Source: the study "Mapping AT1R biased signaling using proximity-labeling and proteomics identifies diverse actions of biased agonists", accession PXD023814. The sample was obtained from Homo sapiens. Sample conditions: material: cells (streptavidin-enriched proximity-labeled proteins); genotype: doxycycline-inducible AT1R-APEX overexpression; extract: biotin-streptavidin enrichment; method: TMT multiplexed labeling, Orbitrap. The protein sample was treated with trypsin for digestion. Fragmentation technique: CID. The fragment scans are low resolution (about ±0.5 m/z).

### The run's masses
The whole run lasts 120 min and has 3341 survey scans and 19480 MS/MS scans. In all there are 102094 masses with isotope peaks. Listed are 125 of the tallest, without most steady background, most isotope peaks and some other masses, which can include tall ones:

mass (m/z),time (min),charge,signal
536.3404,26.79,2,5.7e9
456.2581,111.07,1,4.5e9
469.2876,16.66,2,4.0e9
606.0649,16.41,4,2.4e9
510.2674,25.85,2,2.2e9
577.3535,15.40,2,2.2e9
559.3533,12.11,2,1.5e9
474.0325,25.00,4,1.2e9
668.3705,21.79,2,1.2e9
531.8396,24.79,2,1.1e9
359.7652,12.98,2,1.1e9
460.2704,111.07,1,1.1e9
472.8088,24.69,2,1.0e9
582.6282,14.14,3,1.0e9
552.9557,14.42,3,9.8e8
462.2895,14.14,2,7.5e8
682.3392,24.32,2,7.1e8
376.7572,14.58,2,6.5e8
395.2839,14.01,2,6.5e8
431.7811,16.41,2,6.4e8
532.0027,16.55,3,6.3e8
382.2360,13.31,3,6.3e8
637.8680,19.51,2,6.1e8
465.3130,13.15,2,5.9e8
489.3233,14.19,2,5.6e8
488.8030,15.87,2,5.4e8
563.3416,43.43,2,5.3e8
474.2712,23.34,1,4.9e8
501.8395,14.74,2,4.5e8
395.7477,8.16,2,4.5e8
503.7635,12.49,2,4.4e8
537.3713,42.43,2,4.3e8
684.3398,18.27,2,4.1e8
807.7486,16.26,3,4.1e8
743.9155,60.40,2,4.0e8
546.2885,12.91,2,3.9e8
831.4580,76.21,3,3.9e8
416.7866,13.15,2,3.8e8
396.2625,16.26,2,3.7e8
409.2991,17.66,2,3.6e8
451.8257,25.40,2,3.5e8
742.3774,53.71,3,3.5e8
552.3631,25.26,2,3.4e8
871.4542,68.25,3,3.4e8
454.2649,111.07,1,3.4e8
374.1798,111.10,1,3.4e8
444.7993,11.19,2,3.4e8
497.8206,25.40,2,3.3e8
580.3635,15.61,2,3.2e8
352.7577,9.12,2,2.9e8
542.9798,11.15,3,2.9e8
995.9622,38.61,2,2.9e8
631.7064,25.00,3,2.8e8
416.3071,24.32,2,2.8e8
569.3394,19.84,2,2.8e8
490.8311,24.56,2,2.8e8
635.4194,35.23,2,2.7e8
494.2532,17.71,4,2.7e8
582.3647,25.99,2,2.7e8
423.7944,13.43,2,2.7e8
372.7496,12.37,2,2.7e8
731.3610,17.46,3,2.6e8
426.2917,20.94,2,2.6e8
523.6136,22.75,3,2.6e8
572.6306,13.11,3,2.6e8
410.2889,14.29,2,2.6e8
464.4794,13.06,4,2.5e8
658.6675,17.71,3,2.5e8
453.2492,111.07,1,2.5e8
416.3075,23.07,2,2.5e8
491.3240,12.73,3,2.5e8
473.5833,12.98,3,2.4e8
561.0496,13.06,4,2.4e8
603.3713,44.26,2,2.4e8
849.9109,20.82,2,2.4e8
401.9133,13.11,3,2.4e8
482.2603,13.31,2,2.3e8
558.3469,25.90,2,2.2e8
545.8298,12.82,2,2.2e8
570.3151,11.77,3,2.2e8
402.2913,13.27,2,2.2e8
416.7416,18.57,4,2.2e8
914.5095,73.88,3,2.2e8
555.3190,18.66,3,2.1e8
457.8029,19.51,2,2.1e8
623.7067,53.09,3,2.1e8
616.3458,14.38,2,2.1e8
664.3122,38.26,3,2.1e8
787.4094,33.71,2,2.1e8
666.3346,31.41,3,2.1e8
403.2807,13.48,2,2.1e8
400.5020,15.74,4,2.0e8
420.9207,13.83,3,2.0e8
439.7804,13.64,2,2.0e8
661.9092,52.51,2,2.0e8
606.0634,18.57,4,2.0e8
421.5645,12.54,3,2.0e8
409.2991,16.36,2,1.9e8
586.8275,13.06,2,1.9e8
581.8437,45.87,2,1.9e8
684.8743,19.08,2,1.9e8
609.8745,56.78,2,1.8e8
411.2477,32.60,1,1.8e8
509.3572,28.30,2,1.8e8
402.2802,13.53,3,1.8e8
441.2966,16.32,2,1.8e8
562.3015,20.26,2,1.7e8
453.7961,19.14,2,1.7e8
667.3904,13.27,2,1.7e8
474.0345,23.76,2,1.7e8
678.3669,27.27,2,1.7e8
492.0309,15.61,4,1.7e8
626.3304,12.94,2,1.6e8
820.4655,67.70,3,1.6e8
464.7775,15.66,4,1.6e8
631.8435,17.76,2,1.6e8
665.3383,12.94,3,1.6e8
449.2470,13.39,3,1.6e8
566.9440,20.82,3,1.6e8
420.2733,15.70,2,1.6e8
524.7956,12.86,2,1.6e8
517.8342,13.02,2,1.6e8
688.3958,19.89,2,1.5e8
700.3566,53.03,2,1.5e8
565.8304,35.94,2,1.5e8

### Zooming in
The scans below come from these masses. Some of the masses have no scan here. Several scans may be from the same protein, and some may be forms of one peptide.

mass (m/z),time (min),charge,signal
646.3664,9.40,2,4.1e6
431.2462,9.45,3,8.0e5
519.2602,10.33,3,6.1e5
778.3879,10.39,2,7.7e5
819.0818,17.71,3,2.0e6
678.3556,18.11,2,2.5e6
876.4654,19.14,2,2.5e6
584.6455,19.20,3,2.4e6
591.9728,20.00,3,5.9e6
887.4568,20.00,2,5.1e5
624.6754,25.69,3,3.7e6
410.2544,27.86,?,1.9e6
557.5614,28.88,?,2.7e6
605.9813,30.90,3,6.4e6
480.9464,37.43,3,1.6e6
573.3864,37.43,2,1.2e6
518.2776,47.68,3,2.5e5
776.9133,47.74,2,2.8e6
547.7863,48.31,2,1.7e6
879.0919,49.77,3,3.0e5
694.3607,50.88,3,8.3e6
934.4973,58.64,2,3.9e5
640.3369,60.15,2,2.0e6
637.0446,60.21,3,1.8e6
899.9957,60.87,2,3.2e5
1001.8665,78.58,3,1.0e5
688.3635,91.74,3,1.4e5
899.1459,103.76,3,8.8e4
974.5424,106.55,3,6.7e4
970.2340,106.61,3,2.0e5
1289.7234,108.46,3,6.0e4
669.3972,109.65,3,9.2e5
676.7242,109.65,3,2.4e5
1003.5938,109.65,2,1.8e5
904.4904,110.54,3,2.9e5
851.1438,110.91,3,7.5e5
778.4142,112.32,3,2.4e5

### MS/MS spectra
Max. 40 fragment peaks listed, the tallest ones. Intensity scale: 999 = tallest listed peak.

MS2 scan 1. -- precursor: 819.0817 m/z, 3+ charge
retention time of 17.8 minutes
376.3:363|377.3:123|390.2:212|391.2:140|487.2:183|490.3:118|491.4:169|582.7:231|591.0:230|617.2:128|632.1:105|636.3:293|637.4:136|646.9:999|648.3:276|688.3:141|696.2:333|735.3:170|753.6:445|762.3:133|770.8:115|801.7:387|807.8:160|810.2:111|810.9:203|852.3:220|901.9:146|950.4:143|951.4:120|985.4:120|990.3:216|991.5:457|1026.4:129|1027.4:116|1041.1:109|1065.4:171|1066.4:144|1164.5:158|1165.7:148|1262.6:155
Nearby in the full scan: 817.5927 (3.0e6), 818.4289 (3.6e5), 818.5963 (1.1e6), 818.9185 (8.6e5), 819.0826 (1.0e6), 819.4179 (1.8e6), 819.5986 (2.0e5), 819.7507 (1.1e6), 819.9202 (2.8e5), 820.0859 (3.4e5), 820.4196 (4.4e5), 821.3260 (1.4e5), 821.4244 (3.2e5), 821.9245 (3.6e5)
Explained peaks: y1 (376.3) | y1 isotope (377.3) | b2 (487.2) | y8++ or b8++ (582.7) | y3 (636.3) | y3 isotope (637.4) | y9++ (646.9) | b10++ (696.2) | y4 (735.3) | b11++ (753.6) | y11-H2O++ (770.8) | b12++ (810.9) | b13-NH3++ or b13-H2O++ (852.3) | y6 (950.4) | y15++ (985.4) | b7 (1026.4) | y7 (1065.4) | y7 isotope (1066.4) | y8 (1164.5)
Putative peptide: (tmt)-QEPQGQEHQVDNTVMEK(tmt)
Posterior probability: 99%
Lower-ranked matches: none close
Protein: Angiomotin-like protein 1 (AMOTL1, Q8IY63)

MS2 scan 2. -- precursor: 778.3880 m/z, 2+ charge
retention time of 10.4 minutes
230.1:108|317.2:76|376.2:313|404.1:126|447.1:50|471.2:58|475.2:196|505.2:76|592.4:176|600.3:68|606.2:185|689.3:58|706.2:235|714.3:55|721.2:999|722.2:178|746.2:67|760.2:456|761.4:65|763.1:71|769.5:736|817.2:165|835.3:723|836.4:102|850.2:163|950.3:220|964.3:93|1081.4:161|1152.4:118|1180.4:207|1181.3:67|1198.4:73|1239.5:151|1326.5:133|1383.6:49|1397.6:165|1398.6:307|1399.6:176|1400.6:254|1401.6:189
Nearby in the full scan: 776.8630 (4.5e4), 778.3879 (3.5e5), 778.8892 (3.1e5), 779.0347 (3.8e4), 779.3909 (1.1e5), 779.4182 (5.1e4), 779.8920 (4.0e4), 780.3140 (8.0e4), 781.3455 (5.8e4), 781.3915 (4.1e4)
Explained peaks: b1 (317.2) | y1 or a2 (376.2) | b2 (404.1) | a3 (447.1) | b3 (475.2) | y2 (505.2) | y3 (592.4) | b4 (606.2) | y4-NH3 (689.3) | y4 (706.2) | b5 (721.2) | b5 isotope (722.2) | prec-H2O++ (769.5) | y5-H2O (817.2) | y5 (835.3) | y5 isotope (836.4) | b6 (850.2) | y6 (950.3) | b7 (964.3) | y7 (1081.4) | y8 (1152.4) | b9 (1180.4) | b9 isotope (1181.3) | y9 (1239.5)
Putative peptide: (tmt)-SSAMDENSEK(tmt)
Posterior probability: 99%
Lower-ranked matches: none close
Protein: Proteinase-activated receptor 2 (F2RL1, P55085)

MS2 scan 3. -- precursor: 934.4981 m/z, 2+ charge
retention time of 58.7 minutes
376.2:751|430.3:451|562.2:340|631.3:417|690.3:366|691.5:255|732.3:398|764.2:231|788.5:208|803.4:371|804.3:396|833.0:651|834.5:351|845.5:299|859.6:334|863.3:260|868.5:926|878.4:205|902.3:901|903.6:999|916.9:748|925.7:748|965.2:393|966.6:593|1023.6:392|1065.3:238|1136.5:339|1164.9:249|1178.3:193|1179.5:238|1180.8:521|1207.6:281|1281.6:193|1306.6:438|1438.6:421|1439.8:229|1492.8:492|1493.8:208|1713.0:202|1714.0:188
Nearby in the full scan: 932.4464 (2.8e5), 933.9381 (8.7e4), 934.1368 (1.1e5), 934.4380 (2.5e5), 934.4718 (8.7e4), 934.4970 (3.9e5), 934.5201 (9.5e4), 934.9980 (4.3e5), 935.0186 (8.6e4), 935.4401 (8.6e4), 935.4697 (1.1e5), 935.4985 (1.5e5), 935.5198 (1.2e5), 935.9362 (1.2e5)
Explained peaks: y1 (376.2) | y3 (562.2) | y5 (732.3) | b5 (764.2) | y6 (845.5) | prec-H2O++ (925.7) | b8 (1136.5) | a9 (1179.5) | b9 (1207.6) | b10 (1306.6) | b12 (1492.8) | b12 isotope (1493.8)
Putative peptide: (tmt)-SGMMQC(cam)VIAVADK(tmt)
Posterior probability: 99%
Lower-ranked matches: none close
Protein: Phosphatidylinositol 4-kinase alpha (PI4KA, P42356)

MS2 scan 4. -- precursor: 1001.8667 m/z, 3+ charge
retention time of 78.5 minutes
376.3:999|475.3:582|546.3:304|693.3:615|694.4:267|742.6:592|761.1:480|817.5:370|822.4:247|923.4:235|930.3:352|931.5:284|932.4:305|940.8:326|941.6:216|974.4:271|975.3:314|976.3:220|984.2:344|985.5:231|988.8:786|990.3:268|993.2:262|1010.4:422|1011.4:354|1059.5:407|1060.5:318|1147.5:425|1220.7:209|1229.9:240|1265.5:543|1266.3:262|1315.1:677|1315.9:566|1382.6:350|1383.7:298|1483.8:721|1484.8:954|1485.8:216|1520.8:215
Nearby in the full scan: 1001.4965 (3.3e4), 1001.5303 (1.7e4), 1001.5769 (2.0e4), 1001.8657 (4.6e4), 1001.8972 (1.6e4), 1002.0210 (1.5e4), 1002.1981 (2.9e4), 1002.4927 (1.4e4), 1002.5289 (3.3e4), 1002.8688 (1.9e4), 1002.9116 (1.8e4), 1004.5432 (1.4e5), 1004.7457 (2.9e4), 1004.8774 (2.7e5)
Explained peaks: y1 (376.3) | y2 (475.3) | y3 (546.3) | y4 (693.3) | y4 isotope (694.4) | b11++ (742.6) | y12++ (761.1) | b6 (817.5) | y5 (822.4) | y6 (923.4) | b7 (930.3) | b15++ (940.8) | y7 (1010.4) | b8 (1059.5) | b8 isotope (1060.5) | b20-H2O++ (1220.7) | b20++ (1229.9) | b21++ (1265.5) | b22++ (1315.1) | b10 (1382.6) | b10 isotope (1383.7) | b11 (1483.8) | y12 (1520.8)
Putative peptide: (tmt)-SVSNSILEC(cam)YTPAQTISTEFAVK(tmt)
Posterior probability: 99%
Lower-ranked matches: none close
Protein: Hepatocyte growth factor receptor (MET, P08581)

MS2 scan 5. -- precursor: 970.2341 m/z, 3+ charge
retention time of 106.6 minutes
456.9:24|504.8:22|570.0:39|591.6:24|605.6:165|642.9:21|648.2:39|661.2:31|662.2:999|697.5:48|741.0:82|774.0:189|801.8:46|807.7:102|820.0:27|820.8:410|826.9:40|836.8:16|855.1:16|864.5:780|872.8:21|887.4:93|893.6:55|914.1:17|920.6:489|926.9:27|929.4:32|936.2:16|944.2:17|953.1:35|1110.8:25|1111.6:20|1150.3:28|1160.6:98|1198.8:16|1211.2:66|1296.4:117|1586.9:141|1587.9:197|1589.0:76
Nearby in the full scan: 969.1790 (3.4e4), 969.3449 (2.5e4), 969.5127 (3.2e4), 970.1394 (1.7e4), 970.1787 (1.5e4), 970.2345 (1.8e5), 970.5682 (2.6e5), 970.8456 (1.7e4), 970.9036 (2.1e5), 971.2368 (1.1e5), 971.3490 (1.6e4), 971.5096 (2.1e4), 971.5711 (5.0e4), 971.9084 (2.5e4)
Explained peaks: b4++ (456.9) | b6++ (570.0) | b7++ (605.6) | b8++ (662.2) | b12++ (872.8) | b13++ (929.4) | b17++ (1160.6) | y15 (1586.9)
Putative peptide: (tmt)-K(tmt)VPEPEAIPPNILSYLVTGISVN
Posterior probability: 70%
Lower-ranked matches: none close
Protein: Plasma membrane calcium-transporting ATPase 1 (ATP2B1, P20020), if the peptide is right

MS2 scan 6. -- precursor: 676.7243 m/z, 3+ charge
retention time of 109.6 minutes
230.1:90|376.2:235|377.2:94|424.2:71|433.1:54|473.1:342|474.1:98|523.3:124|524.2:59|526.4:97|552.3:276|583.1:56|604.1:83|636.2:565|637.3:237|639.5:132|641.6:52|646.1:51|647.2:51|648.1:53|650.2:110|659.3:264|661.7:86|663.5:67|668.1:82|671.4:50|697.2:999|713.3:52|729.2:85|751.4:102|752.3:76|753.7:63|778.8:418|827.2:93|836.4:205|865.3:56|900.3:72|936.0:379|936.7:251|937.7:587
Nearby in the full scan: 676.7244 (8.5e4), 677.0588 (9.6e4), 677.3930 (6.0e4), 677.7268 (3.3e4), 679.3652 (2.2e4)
Explained peaks: none made
Putative peptide: unknown

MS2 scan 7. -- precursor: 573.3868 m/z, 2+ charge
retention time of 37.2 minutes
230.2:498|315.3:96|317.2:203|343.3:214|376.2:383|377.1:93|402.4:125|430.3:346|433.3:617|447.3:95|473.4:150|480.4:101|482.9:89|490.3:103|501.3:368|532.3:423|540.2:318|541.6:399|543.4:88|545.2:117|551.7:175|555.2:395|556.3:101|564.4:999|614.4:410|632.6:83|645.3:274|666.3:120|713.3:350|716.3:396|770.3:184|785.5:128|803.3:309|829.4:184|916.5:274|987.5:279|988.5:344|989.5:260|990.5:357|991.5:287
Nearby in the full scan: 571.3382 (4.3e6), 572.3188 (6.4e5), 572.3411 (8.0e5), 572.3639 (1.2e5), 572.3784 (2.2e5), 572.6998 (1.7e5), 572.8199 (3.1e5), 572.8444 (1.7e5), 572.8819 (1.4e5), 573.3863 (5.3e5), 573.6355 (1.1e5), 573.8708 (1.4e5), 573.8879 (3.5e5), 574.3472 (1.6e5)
Explained peaks: b1 (317.2) | y1 (376.2) | y1 isotope (377.1) | a2 (402.4) | b2 (430.3) | y2 (433.3) | a3 (473.4) | b3 (501.3) | y3 (532.3) | prec-H2O++ (564.4) | b4 (614.4) | y4 (645.3) | b5 (713.3) | y5 (716.3) | b6 (770.3) | y6 (829.4)
Putative peptide: (tmt)-SIALVGK(tmt)
Posterior probability: 99%
Lower-ranked matches: none close
Protein: CTP synthase 1 (CTPS1, P17812) (or a close relative)

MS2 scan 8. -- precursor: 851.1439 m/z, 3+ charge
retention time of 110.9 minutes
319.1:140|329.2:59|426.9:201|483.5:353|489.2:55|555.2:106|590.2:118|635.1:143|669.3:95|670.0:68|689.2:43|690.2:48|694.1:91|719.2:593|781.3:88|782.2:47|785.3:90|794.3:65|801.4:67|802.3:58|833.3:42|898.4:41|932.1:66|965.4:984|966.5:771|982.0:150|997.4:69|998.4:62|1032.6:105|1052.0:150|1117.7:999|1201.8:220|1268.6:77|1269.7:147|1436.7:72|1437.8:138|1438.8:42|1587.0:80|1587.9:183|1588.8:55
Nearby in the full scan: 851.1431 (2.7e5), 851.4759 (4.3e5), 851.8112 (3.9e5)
Explained peaks: y3 (319.1) | b1 (329.2) | y5 (489.2) | b3 (555.2) | y6 (590.2) | y7 (689.2) | b11++ (694.1) | b5 (781.3) | b5 isotope (782.2) | y8-NH3 or b13-H2O++ (785.3) | b15++ (932.1) | y9 (965.4) | y9 isotope (966.5) | b16++ (982.0) | b17++ (1032.6) | b18-H2O++ or b18-NH3++ (1052.0) | y15 or b13 (1587.0)
Putative peptide: (tmt)-VPEPEAIPPNILSYLVTGISVN
Posterior probability: 90%
Lower-ranked matches: none close
Protein: Plasma membrane calcium-transporting ATPase 1 (ATP2B1, P20020)

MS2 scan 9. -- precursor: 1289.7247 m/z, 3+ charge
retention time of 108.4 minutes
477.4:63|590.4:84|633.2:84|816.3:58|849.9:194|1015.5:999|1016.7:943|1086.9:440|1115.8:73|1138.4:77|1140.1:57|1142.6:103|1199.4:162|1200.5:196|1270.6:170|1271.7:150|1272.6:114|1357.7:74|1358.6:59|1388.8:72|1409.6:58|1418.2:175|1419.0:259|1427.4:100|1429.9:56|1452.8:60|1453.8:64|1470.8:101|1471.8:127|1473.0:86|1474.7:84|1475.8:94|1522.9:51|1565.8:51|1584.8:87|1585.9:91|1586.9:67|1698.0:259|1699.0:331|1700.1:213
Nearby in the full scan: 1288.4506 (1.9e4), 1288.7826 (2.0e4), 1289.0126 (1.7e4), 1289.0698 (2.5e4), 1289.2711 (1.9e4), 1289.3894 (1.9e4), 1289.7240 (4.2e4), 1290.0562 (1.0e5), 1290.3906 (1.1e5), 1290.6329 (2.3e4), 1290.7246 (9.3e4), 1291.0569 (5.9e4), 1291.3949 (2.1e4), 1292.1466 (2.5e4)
Explained peaks: y2 (477.4) | y3 (590.4) | b6 (816.3) | y7 (1015.5) | b21-H2O++ (1138.4) | y20++ (1142.6) | y21++ or b10 (1199.4) | b11 (1270.6) | b11 isotope (1271.7) | b12 (1357.7) | b12 isotope (1358.6) | b27-H2O++ or b27-NH3++ (1418.2) | b13-H2O (1452.8) | b13-NH3 (1453.8) | b13 (1470.8) | y12 (1474.7) | b14 (1584.8) | b14 isotope (1585.9) | b15 (1698.0) | b15 isotope (1699.0)
Putative peptide: (tmt)-EATTLANGVLASLNLPAAIEDVSGDTVPQSILTK(tmt)
Posterior probability: 90%
Lower-ranked matches: none close
Protein: Programmed cell death 6-interacting protein (PDCD6IP, Q8WUM4)

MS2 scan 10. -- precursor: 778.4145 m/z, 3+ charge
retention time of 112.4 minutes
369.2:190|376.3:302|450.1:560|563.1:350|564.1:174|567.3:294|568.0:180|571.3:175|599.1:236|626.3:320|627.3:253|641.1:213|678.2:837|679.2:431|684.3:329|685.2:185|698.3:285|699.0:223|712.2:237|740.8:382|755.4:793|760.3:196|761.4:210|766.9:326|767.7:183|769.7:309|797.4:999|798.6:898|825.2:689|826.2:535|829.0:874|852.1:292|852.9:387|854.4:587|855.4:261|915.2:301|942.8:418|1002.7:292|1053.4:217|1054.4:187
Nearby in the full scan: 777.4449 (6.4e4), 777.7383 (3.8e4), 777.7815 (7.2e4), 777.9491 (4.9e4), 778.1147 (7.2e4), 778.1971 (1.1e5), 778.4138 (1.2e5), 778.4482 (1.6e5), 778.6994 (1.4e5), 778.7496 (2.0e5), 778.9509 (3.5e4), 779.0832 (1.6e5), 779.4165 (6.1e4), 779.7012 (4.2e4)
Explained peaks: y3 (450.1) | y4 (563.1) | y4 isotope (564.1) | b9-H2O++ (567.3) | b3 (571.3) | b10++ (641.1) | y5 (678.2) | y5 isotope (679.2) | b4 (684.3) | b4 isotope (685.2) | b11++ (698.3) | y12++ (740.8) | b12++ (755.4) | b5 (797.4) | y6 or y14++ (825.2) | b13++ (829.0) | b6 (854.4) | b6 isotope (855.4) | b15++ (942.8) | y17++ (1002.7) | y8 (1053.4)
Putative peptide: (tmt)-VLELLGPSLEDLFDLC(cam)DR
Posterior probability: 99%
Lower-ranked matches: none close
Protein: Casein kinase I isoform gamma-3 (CSNK1G3, Q9Y6M4) (or a close relative)

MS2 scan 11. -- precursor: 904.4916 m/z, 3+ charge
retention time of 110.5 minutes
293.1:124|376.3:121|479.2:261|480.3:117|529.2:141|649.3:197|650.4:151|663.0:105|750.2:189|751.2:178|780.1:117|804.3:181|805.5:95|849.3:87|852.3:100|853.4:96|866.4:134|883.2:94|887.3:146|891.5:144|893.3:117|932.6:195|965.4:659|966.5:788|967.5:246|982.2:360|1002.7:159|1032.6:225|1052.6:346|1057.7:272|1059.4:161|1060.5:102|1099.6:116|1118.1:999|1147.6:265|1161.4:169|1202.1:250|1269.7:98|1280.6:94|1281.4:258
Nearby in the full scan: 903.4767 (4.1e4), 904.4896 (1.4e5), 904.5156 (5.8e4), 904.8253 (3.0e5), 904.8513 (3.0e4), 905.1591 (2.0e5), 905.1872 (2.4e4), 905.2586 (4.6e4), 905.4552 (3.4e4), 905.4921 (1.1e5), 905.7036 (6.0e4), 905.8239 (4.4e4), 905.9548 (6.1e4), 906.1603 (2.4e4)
Against scan 8, this peptide measures about 160.04 Da heavier. Shifted by that mass: scan 8's y3 to 479.2 (y4 here), y5 to 649.3 (y6 here), y6 to 750.2 (y7 here), y7 to 849.3 (y8 here).
Explained peaks: y2 (293.1) | y4 (479.2) | y6 (649.3) | y7 (750.2) | y8 (849.3) | b6 (852.3) | b14-H2O++ (866.4) | b7 (965.4)
Putative peptide: (tmt)-VPEPEAIPPNILSYLVTGISVNC(cam)
Posterior probability: 90%
Lower-ranked matches: none close
Protein: Plasma membrane calcium-transporting ATPase 1 (ATP2B1, P20020)

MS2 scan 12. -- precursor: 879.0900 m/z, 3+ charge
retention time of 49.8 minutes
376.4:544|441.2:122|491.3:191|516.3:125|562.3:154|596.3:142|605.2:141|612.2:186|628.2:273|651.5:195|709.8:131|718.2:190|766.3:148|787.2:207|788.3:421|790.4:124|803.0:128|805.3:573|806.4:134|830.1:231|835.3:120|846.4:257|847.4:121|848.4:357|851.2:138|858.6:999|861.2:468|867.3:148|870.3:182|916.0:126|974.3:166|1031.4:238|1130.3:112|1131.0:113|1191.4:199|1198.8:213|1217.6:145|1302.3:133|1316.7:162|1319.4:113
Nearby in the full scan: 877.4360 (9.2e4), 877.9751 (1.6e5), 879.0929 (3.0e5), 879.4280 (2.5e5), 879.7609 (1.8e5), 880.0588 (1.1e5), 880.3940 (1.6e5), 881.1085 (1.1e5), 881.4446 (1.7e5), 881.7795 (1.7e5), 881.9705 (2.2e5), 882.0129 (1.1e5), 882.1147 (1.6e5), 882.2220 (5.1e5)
Explained peaks: y1 (376.4) | y2 (491.3) | y6++ (516.3) | y7++ (596.3) | b3 (605.2) | y3 (628.2) | y9++ (709.8) | b4 (718.2) | b5-H2O (787.2) | y4 (788.3) | b12++ (803.0) | b5 (805.3) | b5 isotope (806.4) | a6 (848.4) | y13++ (916.0) | y5 (974.3) | y6 (1031.4) | b17++ (1130.3) | y7 (1191.4) | b9 (1217.6) | b10 (1316.7) | y8 (1319.4)
Putative peptide: (tmt)-SQC(cam)LSAPPFVQC(cam)GWC(cam)HDK(tmt)
Posterior probability: 99%
Lower-ranked matches: none close
Protein: Hepatocyte growth factor receptor (MET, P08581)

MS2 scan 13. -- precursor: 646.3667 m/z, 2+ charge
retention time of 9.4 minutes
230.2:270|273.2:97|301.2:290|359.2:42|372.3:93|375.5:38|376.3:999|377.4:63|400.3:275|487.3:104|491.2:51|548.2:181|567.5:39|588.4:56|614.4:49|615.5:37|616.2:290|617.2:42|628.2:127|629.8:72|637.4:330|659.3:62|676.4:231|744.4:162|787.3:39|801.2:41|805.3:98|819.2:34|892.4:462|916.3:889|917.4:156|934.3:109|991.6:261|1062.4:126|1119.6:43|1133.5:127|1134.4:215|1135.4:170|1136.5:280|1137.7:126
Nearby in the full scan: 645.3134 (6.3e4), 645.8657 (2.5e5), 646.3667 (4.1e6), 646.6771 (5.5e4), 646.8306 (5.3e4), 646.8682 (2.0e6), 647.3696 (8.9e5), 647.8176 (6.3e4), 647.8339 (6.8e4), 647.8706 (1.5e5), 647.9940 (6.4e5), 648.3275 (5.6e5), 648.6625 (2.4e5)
Explained peaks: a1 (273.2) | b1 (301.2) | y1-NH3 (359.2) | a2 (372.3) | y1 (376.3) | y1 isotope (377.4) | b2 (400.3) | b3 (487.3) | y2 (491.2) | y3 (548.2) | a4 (588.4) | b4 (616.2) | b4 isotope (617.2) | prec-H2O++ (637.4) | y4-NH3 (659.3) | y4 (676.4) | b5 (744.4) | y5-H2O (787.3) | y5 (805.3) | y6 (892.4) | b7 (916.3) | b7 isotope (917.4) | y7 (991.6)
Putative peptide: (tmt)-AVSEQGDK(tmt)
Posterior probability: 99%
Lower-ranked matches: none close
Protein: Sodium/potassium-transporting ATPase subunit alpha-1 (ATP1A1, P05023)

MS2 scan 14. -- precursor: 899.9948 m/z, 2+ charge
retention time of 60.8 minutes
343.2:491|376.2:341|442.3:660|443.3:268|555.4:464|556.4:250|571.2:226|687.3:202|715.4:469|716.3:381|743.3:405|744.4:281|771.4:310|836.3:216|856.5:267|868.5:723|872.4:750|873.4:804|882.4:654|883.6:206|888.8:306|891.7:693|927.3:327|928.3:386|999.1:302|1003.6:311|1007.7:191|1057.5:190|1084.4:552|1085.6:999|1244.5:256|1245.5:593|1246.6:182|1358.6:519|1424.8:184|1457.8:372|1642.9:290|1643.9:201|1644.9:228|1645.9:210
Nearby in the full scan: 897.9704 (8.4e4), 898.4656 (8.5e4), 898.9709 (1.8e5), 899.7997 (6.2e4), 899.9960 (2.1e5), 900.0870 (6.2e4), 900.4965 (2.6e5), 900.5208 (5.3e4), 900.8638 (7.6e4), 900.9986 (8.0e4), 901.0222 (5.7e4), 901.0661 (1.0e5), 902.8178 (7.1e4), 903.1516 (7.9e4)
Explained peaks: b1 (343.2) | y1 (376.2) | b2 (442.3) | b2 isotope (443.3) | b3 (555.4) | a4 (687.3) | b4 (715.4) | y4 (743.3) | y5 (872.4) | y7 (1084.4) | y8 (1244.5)
Putative peptide: (tmt)-LVIC(cam)PDEGFYK(tmt)
Posterior probability: 99%
Lower-ranked matches: none close
Protein: NEDD8-conjugating enzyme Ubc12 (UBE2M, P61081)

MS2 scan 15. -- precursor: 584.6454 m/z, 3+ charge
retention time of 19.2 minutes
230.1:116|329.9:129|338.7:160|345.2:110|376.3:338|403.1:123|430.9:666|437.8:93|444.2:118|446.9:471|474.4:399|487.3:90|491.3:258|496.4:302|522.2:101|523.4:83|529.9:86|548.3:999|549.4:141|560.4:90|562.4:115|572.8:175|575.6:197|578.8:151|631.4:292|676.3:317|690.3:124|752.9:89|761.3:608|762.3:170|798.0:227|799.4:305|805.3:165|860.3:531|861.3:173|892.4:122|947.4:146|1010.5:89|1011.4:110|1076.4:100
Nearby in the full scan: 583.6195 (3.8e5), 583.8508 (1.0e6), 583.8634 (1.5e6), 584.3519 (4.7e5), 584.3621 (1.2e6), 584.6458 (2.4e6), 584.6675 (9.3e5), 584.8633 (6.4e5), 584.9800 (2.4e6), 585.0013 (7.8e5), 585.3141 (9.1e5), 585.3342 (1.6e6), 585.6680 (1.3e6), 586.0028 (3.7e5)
Compared with scan 13, the neutral mass is about 460.20 Da heavier. Shared peaks include scan 13's y1, y2, y3, y4, y5 and y6. Shifted by that mass: that scan's b1 to 761.3 (b5 here), b2 to 860.3 (b6 here), b3 to 947.4 (b7 here), b4 to 1076.4 (b8 here).
Explained peaks: y4++ (338.7) | y1 (376.3) | y5++ (403.1) | b6++ (430.9) | y6-H2O++ (437.8) | y6++ (446.9) | b7++ (474.4) | y7-H2O++ (487.3) | y2 (491.3) | y7++ (496.4) | b2 (522.2) | b8-H2O++ (529.9) | y3 (548.3) | y3 isotope (549.4) | prec-H2O+++ (578.8) | b10++ (631.4) | y4 (676.3) | b4 (690.3) | b5 (761.3) | b5 isotope (762.3) | y5 (805.3) | b6 (860.3) | b6 isotope (861.3) | y6 (892.4) | b7 (947.4) | b8 (1076.4)
Putative peptide: (tmt)-YEPAAVSEQGDK(tmt)
Posterior probability: 99%
Lower-ranked matches: none close
Protein: Sodium/potassium-transporting ATPase subunit alpha-1 (ATP1A1, P05023)

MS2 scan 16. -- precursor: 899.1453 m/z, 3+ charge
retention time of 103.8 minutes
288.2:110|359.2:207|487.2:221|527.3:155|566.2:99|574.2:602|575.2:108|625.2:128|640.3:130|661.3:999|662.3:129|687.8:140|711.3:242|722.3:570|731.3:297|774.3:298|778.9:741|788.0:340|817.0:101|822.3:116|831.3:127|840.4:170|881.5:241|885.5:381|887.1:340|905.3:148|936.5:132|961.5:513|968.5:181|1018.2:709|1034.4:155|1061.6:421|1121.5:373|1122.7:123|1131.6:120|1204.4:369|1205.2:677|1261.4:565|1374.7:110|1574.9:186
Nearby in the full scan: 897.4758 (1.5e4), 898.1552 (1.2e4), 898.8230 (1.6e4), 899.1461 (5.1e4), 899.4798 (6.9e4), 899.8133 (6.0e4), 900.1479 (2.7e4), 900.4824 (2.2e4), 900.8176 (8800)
Explained peaks: y2 (288.2) | y3 (359.2) | y4 (487.2) | b3 (527.3) | b8++ (566.2) | y5 (574.2) | y5 isotope (575.2) | b4 (640.3) | y6 (661.3) | y6 isotope (662.3) | b10++ (687.8) | b5 (711.3) | b11-H2O++ (722.3) | b11++ (731.3) | y7 (774.3) | b12-H2O++ (778.9) | b12++ (788.0) | b13-H2O++ or b6-H2O (822.3) | b13++ (831.3) | b6 (840.4) | b14-H2O++ (887.1) | y8 (905.3) | b15++ (961.5) | b7 (968.5) | b16++ (1018.2) | y9 (1034.4) | b17++ (1061.6) | y10 (1121.5) | y10 isotope (1122.7) | b8 (1131.6) | b20++ (1204.4) | b21++ (1261.4) | b10 (1374.7)
Putative peptide: (tmt)-LAILAEQYDQSISEMLSSQALR
Posterior probability: 99%
Lower-ranked matches: none close
Protein: Isoform 2 of Serine/threonine-protein kinase TAO2 (TAOK2, Q9UL54-2)

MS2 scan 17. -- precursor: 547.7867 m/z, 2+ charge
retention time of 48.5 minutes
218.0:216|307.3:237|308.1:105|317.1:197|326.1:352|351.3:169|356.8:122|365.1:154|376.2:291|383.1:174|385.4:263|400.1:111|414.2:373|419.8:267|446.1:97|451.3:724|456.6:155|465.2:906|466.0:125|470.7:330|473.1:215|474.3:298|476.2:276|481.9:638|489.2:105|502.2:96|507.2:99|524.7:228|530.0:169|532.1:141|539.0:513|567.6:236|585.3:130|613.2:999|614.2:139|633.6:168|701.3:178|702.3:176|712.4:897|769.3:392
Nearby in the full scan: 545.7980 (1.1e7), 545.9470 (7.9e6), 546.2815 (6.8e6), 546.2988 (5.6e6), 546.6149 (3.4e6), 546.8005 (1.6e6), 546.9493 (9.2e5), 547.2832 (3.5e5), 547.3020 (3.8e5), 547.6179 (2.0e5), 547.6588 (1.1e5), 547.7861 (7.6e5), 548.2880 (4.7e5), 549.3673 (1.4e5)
Explained peaks: y2 (326.1) | y3-H2O (365.1) | y3 (383.1) | b6++ (465.2) | b2 (476.2) | y4 (481.9) | prec-H2O++ (539.0) | a3 (585.3) | b3 (613.2) | b3 isotope (614.2) | b4 (712.4) | b5 (769.3)
Putative peptide: (tmt)-VFHVGC(cam)F
Posterior probability: 95%
Lower-ranked matches: none close
Protein: Thyroid receptor-interacting protein 6 (TRIP6, Q15654)

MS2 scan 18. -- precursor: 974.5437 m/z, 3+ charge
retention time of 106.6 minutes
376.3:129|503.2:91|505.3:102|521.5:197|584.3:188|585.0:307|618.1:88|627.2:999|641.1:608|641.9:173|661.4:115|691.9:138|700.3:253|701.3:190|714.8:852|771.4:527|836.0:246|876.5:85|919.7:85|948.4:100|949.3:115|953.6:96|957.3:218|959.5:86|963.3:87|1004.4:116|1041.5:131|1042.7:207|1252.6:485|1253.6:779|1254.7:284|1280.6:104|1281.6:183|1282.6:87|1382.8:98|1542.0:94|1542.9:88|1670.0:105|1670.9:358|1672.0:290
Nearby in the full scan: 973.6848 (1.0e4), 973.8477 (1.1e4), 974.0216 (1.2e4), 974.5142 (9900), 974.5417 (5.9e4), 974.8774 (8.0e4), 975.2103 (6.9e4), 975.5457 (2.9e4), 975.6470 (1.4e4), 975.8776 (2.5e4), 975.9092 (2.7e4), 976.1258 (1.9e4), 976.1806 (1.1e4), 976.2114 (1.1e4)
Explained peaks: y1 (376.3) | y7++ (521.5) | b8++ (584.3) | y9++ (627.2) | y4 (700.3) | b10++ (714.8) | b11++ (771.4) | b6 (876.5) | y14++ (959.5) | b7 (1004.4) | y7 (1041.5) | y9 (1252.6) | b9 (1280.6) | b12 (1670.0)
Putative peptide: (tmt)-SIIYGLQYLFLEPNPEDPLNK(tmt)
Posterior probability: 90%
Lower-ranked matches: none close
Protein: NEDD8-conjugating enzyme Ubc12 (UBE2M, P61081)

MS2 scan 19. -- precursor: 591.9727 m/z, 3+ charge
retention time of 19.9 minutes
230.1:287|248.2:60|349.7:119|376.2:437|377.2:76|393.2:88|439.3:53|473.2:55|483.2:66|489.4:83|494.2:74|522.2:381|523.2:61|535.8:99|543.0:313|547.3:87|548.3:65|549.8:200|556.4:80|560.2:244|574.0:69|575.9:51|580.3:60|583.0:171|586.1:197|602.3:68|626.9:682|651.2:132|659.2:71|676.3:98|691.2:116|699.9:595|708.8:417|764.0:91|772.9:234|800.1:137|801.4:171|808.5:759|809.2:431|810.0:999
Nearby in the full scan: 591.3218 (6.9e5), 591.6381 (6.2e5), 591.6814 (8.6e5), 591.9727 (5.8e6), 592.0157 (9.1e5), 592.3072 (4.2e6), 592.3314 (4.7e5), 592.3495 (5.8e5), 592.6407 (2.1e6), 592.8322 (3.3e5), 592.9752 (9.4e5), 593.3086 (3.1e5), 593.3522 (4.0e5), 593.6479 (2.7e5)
Relative to scan 15, this peptide measures about 21.98 Da heavier. The peaks in common include scan 15's b2, y1 and y4.
Explained peaks: y1 (376.2) | y1 isotope (377.2) | b1 (393.2) | y2-H2O (473.2) | a2 (494.2) | b2 (522.2) | b2 isotope (523.2) | y8++ (543.0) | b8++ (549.8) | prec-H2O+++ (586.1) | y10++ (626.9) | y4-NH3 (659.2) | y4 (676.3) | b11++ (699.9)
Putative peptide: (tmt)-YEPAAVSEQGDK(tmt) with a sodium ion in place of a proton (+21.982 Da); the site is not settled
Posterior probability: 90%
Lower-ranked matches: none close
Protein: Sodium/potassium-transporting ATPase subunit alpha-1 (ATP1A1, P05023)

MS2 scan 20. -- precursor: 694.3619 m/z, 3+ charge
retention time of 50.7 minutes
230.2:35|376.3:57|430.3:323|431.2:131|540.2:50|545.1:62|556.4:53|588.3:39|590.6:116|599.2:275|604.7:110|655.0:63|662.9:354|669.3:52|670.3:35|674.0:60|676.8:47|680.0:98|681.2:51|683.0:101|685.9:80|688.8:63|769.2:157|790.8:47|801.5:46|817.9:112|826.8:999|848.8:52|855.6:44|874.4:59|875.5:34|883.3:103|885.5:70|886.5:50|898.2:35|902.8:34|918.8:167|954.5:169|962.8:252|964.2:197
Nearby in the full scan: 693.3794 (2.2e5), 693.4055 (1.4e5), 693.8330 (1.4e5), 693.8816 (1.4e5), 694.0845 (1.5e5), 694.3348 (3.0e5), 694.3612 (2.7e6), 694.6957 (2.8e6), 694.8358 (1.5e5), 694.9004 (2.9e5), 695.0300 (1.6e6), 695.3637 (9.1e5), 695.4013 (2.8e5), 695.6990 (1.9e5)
Explained peaks: y4 (430.3) | y4 isotope (431.2) | y5 (545.1) | b4 (556.4) | b10++ (604.7) | y12++ (662.9) | b5 (669.3) | b13++ (769.2) | b14++ (826.8) | y8 (874.4) | y8 isotope (875.5) | b15++ (883.3) | y17++ (898.2) | b16++ (918.8) | b17++ (954.5)
Putative peptide: (tmt)-GVGIISEGNETVEDIAAR with a sodium ion in place of a proton (+21.982 Da); the site is not settled
Posterior probability: 90%
Lower-ranked matches: none close
Protein: Sodium/potassium-transporting ATPase subunit alpha-1 (ATP1A1, P05023) (or a close relative)

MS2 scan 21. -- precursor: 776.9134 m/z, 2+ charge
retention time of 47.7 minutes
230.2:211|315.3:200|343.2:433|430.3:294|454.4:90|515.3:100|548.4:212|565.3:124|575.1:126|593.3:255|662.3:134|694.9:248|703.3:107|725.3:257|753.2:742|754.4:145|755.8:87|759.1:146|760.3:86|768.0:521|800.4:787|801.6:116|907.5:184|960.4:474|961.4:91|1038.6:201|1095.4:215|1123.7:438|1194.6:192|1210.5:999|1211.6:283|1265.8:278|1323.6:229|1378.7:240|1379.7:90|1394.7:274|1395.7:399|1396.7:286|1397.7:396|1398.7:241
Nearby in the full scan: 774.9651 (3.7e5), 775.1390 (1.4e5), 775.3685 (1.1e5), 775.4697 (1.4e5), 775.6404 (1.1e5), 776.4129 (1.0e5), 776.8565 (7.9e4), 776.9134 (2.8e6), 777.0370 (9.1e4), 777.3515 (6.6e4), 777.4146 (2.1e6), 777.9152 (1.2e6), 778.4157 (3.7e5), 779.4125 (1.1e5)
Explained peaks: a1 (315.3) | b1 (343.2) | b2 (430.3) | y5 (515.3) | a3 (565.3) | b3 (593.3) | y7 (703.3) | a4 (725.3) | b4 (753.2) | b4 isotope (754.4) | prec-H2O++ (768.0) | y8 (800.4) | b6 (907.5) | y9 (960.4) | y9 isotope (961.4) | b7 (1038.6) | b8 (1095.4) | y10 (1123.7) | b9 (1194.6) | y11 (1210.5) | y11 isotope (1211.6) | b10 (1265.8) | b11 (1378.7) | b11 isotope (1379.7)
Putative peptide: (tmt)-LSYC(cam)PGMGVALR
Posterior probability: 99%
Lower-ranked matches: none close
Protein: Sodium/potassium-transporting ATPase subunit alpha-1 (ATP1A1, P05023) (or a close relative)

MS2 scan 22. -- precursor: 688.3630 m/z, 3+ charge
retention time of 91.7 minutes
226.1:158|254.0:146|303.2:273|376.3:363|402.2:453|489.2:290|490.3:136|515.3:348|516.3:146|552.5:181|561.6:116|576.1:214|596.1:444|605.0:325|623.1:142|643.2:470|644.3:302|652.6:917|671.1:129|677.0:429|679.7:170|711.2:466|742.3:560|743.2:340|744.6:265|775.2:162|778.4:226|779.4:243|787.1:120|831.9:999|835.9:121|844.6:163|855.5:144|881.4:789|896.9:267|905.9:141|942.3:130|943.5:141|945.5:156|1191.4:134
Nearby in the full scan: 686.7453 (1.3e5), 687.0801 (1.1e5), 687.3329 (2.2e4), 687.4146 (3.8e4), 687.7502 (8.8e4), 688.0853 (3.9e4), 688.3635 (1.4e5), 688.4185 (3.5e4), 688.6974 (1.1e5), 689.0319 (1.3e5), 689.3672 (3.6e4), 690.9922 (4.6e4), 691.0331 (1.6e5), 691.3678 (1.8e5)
Explained peaks: none made
Putative peptide: unidentified

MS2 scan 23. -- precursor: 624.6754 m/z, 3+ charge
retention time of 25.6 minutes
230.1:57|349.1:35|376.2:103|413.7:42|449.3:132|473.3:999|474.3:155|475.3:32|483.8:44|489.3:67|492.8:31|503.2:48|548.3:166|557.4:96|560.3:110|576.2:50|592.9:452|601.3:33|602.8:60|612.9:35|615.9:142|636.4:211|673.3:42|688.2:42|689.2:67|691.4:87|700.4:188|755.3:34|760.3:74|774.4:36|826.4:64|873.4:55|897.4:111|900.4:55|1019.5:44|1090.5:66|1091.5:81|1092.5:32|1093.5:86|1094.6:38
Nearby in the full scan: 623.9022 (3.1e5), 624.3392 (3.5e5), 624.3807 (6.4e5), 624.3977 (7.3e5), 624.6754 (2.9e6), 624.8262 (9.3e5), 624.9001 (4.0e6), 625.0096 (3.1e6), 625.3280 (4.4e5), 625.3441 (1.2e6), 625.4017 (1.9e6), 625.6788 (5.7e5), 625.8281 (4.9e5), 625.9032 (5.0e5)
Explained peaks: y1 (376.2) | b7++ (449.3) | y2 (473.3) | y2 isotope (474.3) | b8-H2O++ (483.8) | b8++ (492.8) | b9-H2O++ (548.3) | b9++ (557.4) | b10++ (592.9) | y3 (601.3) | y10++ (615.9) | b11++ (636.4) | y4 (688.2) | b12-H2O++ (691.4) | b12++ (700.4) | b5 (755.3) | b6 (826.4) | b7 (897.4)
Putative peptide: (tmt)-EADPLAASEASQPK(tmt)
Posterior probability: 99%
Lower-ranked matches: none close
Protein: Phosphatidylinositol 4-kinase alpha (PI4KA, P42356) (or a close relative)

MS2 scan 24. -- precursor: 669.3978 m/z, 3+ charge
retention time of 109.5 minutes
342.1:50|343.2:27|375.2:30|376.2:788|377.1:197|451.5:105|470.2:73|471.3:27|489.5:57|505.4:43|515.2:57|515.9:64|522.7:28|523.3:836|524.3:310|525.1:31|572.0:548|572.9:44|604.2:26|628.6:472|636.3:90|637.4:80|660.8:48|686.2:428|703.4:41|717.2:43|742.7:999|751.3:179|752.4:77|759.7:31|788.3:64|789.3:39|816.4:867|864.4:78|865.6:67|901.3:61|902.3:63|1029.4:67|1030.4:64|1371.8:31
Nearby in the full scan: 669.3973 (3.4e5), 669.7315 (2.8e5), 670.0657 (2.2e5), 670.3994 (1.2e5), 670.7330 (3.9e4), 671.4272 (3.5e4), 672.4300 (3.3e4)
Explained peaks: y1 (376.2) | y1 isotope (377.1) | b6++ (451.5) | b7++ (515.2) | y2 (523.3) | y2 isotope (524.3) | b8++ (572.0) | b3 (604.2) | b9++ (628.6) | y3 (636.3) | b10++ (686.2) | b4 (717.2) | b11++ (742.7) | y4 (751.3) | y4 isotope (752.4) | b5 (788.3) | b5 isotope (789.3) | y5 (864.4) | b6 (901.3) | b7 (1029.4)
Putative peptide: (tmt)-QDMLALQIIDLFK(tmt)
Posterior probability: 99%
Lower-ranked matches: none close
Protein: Phosphatidylinositol 4-kinase alpha (PI4KA, P42356) (or a close relative)

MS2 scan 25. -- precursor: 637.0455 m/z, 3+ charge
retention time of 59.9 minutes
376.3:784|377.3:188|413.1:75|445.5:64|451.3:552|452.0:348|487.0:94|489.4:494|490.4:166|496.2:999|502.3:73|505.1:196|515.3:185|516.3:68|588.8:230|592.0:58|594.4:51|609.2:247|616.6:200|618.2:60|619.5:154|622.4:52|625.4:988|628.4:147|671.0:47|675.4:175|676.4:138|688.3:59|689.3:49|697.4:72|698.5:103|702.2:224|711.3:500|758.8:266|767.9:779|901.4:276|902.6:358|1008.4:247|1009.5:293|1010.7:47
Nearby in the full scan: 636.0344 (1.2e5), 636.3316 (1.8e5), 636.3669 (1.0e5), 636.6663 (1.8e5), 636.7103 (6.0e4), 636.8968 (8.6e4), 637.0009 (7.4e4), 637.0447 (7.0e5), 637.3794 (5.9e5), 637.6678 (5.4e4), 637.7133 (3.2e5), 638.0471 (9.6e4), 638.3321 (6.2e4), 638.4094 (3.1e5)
Explained peaks: y1 (376.3) | y1 isotope (377.3) | y5++ (451.3) | y2 (489.4) | y2 isotope (490.4) | b8++ (505.1) | b3 (515.3) | b3 isotope (516.3) | y8-H2O++ (592.0) | b4-H2O (594.4) | y3 (675.4) | b11++ (711.3) | b12-H2O++ or b12-NH3++ (758.8) | b12++ (767.9) | y5 (901.4) | b8 (1008.4)
Putative peptide: (tmt)-ALTPPPTTPEWIK(tmt)
Posterior probability: 90%
Lower-ranked matches: none close
Protein: Sodium/potassium-transporting ATPase subunit alpha-1 (ATP1A1, P05023)

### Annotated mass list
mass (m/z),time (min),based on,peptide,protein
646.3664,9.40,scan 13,(tmt)-AVSEQGDK(tmt),ATP1A1
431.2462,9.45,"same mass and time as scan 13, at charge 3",(tmt)-AVSEQGDK(tmt),ATP1A1
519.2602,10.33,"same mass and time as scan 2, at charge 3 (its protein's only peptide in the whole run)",(tmt)-SSAMDENSEK(tmt),F2RL1 (rests on one peptide)
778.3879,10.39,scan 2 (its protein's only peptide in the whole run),(tmt)-SSAMDENSEK(tmt),F2RL1 (rests on one peptide)
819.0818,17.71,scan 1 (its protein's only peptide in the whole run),(tmt)-QEPQGQEHQVDNTVMEK(tmt),AMOTL1 (rests on one peptide)
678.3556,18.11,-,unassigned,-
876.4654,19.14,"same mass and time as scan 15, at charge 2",(tmt)-YEPAAVSEQGDK(tmt),ATP1A1
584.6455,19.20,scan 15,(tmt)-YEPAAVSEQGDK(tmt),ATP1A1
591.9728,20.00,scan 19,"(tmt)-YEPAAVSEQGDK(tmt) and a sodium ion in place of a proton (+21.982 Da), position not fixed by the fragments",ATP1A1
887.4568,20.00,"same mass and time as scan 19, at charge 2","(tmt)-YEPAAVSEQGDK(tmt) and a sodium ion in place of a proton (+21.982 Da), position not fixed by the fragments",ATP1A1
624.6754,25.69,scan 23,(tmt)-EADPLAASEASQPK(tmt),PI4KA (or a close relative)
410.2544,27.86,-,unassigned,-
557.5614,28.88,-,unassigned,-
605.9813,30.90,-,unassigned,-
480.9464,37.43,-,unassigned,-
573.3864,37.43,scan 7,(tmt)-SIALVGK(tmt),CTPS1 (or a close relative)
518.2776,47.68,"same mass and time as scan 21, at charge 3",(tmt)-LSYC(cam)PGMGVALR,ATP1A1 (or a close relative)
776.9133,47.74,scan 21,(tmt)-LSYC(cam)PGMGVALR,ATP1A1 (or a close relative)
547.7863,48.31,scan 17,(tmt)-VFHVGC(cam)F,TRIP6
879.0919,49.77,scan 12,(tmt)-SQC(cam)LSAPPFVQC(cam)GWC(cam)HDK(tmt),MET
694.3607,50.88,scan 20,(tmt)-GVGIISEGNETVEDIAAR + a sodium ion in place of a proton (+21.982 Da) (site open),ATP1A1 (or a close relative)
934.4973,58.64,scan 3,(tmt)-SGMMQC(cam)VIAVADK(tmt),PI4KA
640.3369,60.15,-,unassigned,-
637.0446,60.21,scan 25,(tmt)-ALTPPPTTPEWIK(tmt),ATP1A1
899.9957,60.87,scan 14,(tmt)-LVIC(cam)PDEGFYK(tmt),UBE2M
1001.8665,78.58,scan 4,(tmt)-SVSNSILEC(cam)YTPAQTISTEFAVK(tmt),MET
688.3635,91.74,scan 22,unassigned,-
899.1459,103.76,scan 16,(tmt)-LAILAEQYDQSISEMLSSQALR,TAOK2
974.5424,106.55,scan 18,(tmt)-SIIYGLQYLFLEPNPEDPLNK(tmt),UBE2M
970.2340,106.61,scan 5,(tmt)-K(tmt)VPEPEAIPPNILSYLVTGISVN (uncertain),"ATP2B1, if the peptide is right"
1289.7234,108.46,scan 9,(tmt)-EATTLANGVLASLNLPAAIEDVSGDTVPQSILTK(tmt),PDCD6IP
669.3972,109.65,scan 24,(tmt)-QDMLALQIIDLFK(tmt),PI4KA (or a close relative)
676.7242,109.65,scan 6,unassigned,-
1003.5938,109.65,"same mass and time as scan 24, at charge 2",(tmt)-QDMLALQIIDLFK(tmt),PI4KA (or a close relative)
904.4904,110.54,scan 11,(tmt)-VPEPEAIPPNILSYLVTGISVNC(cam),ATP2B1
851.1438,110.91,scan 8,(tmt)-VPEPEAIPPNILSYLVTGISVN,ATP2B1
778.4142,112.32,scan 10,(tmt)-VLELLGPSLEDLFDLC(cam)DR,CSNK1G3 (or a close relative)

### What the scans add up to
- Scans 3, 23 and 24: 3 peptides of Phosphatidylinositol 4-kinase alpha (PI4KA, P42356). These scans cover residues 930-942, 1273-1286 and 1857-1869 of its 2102 residues. 2 of the peptides could also come from a close relative.
- Scans 4 and 12: 2 peptides of Hepatocyte growth factor receptor (MET, P08581). These scans cover residues 527-544 and 701-723 of its 1390 residues.
- Scans 8 and 11: 2 peptides of Plasma membrane calcium-transporting ATPase 1 (ATP2B1, P20020). These scans cover residues 500-522 of its 1220 residues. Scan 5 may belong here too.
- Scans 13, 15, 19, 20, 21 and 25: 5 peptides of Sodium/potassium-transporting ATPase subunit alpha-1 (ATP1A1, P05023). These scans cover residues 10-21, 79-91, 630-647 and 968-979 of its 1023 residues. 2 of the peptides could also come from a close relative.
- Scans 14 and 18: 2 peptides of NEDD8-conjugating enzyme Ubc12 (UBE2M, P61081). These scans cover residues 62-72 and 127-147 of its 183 residues.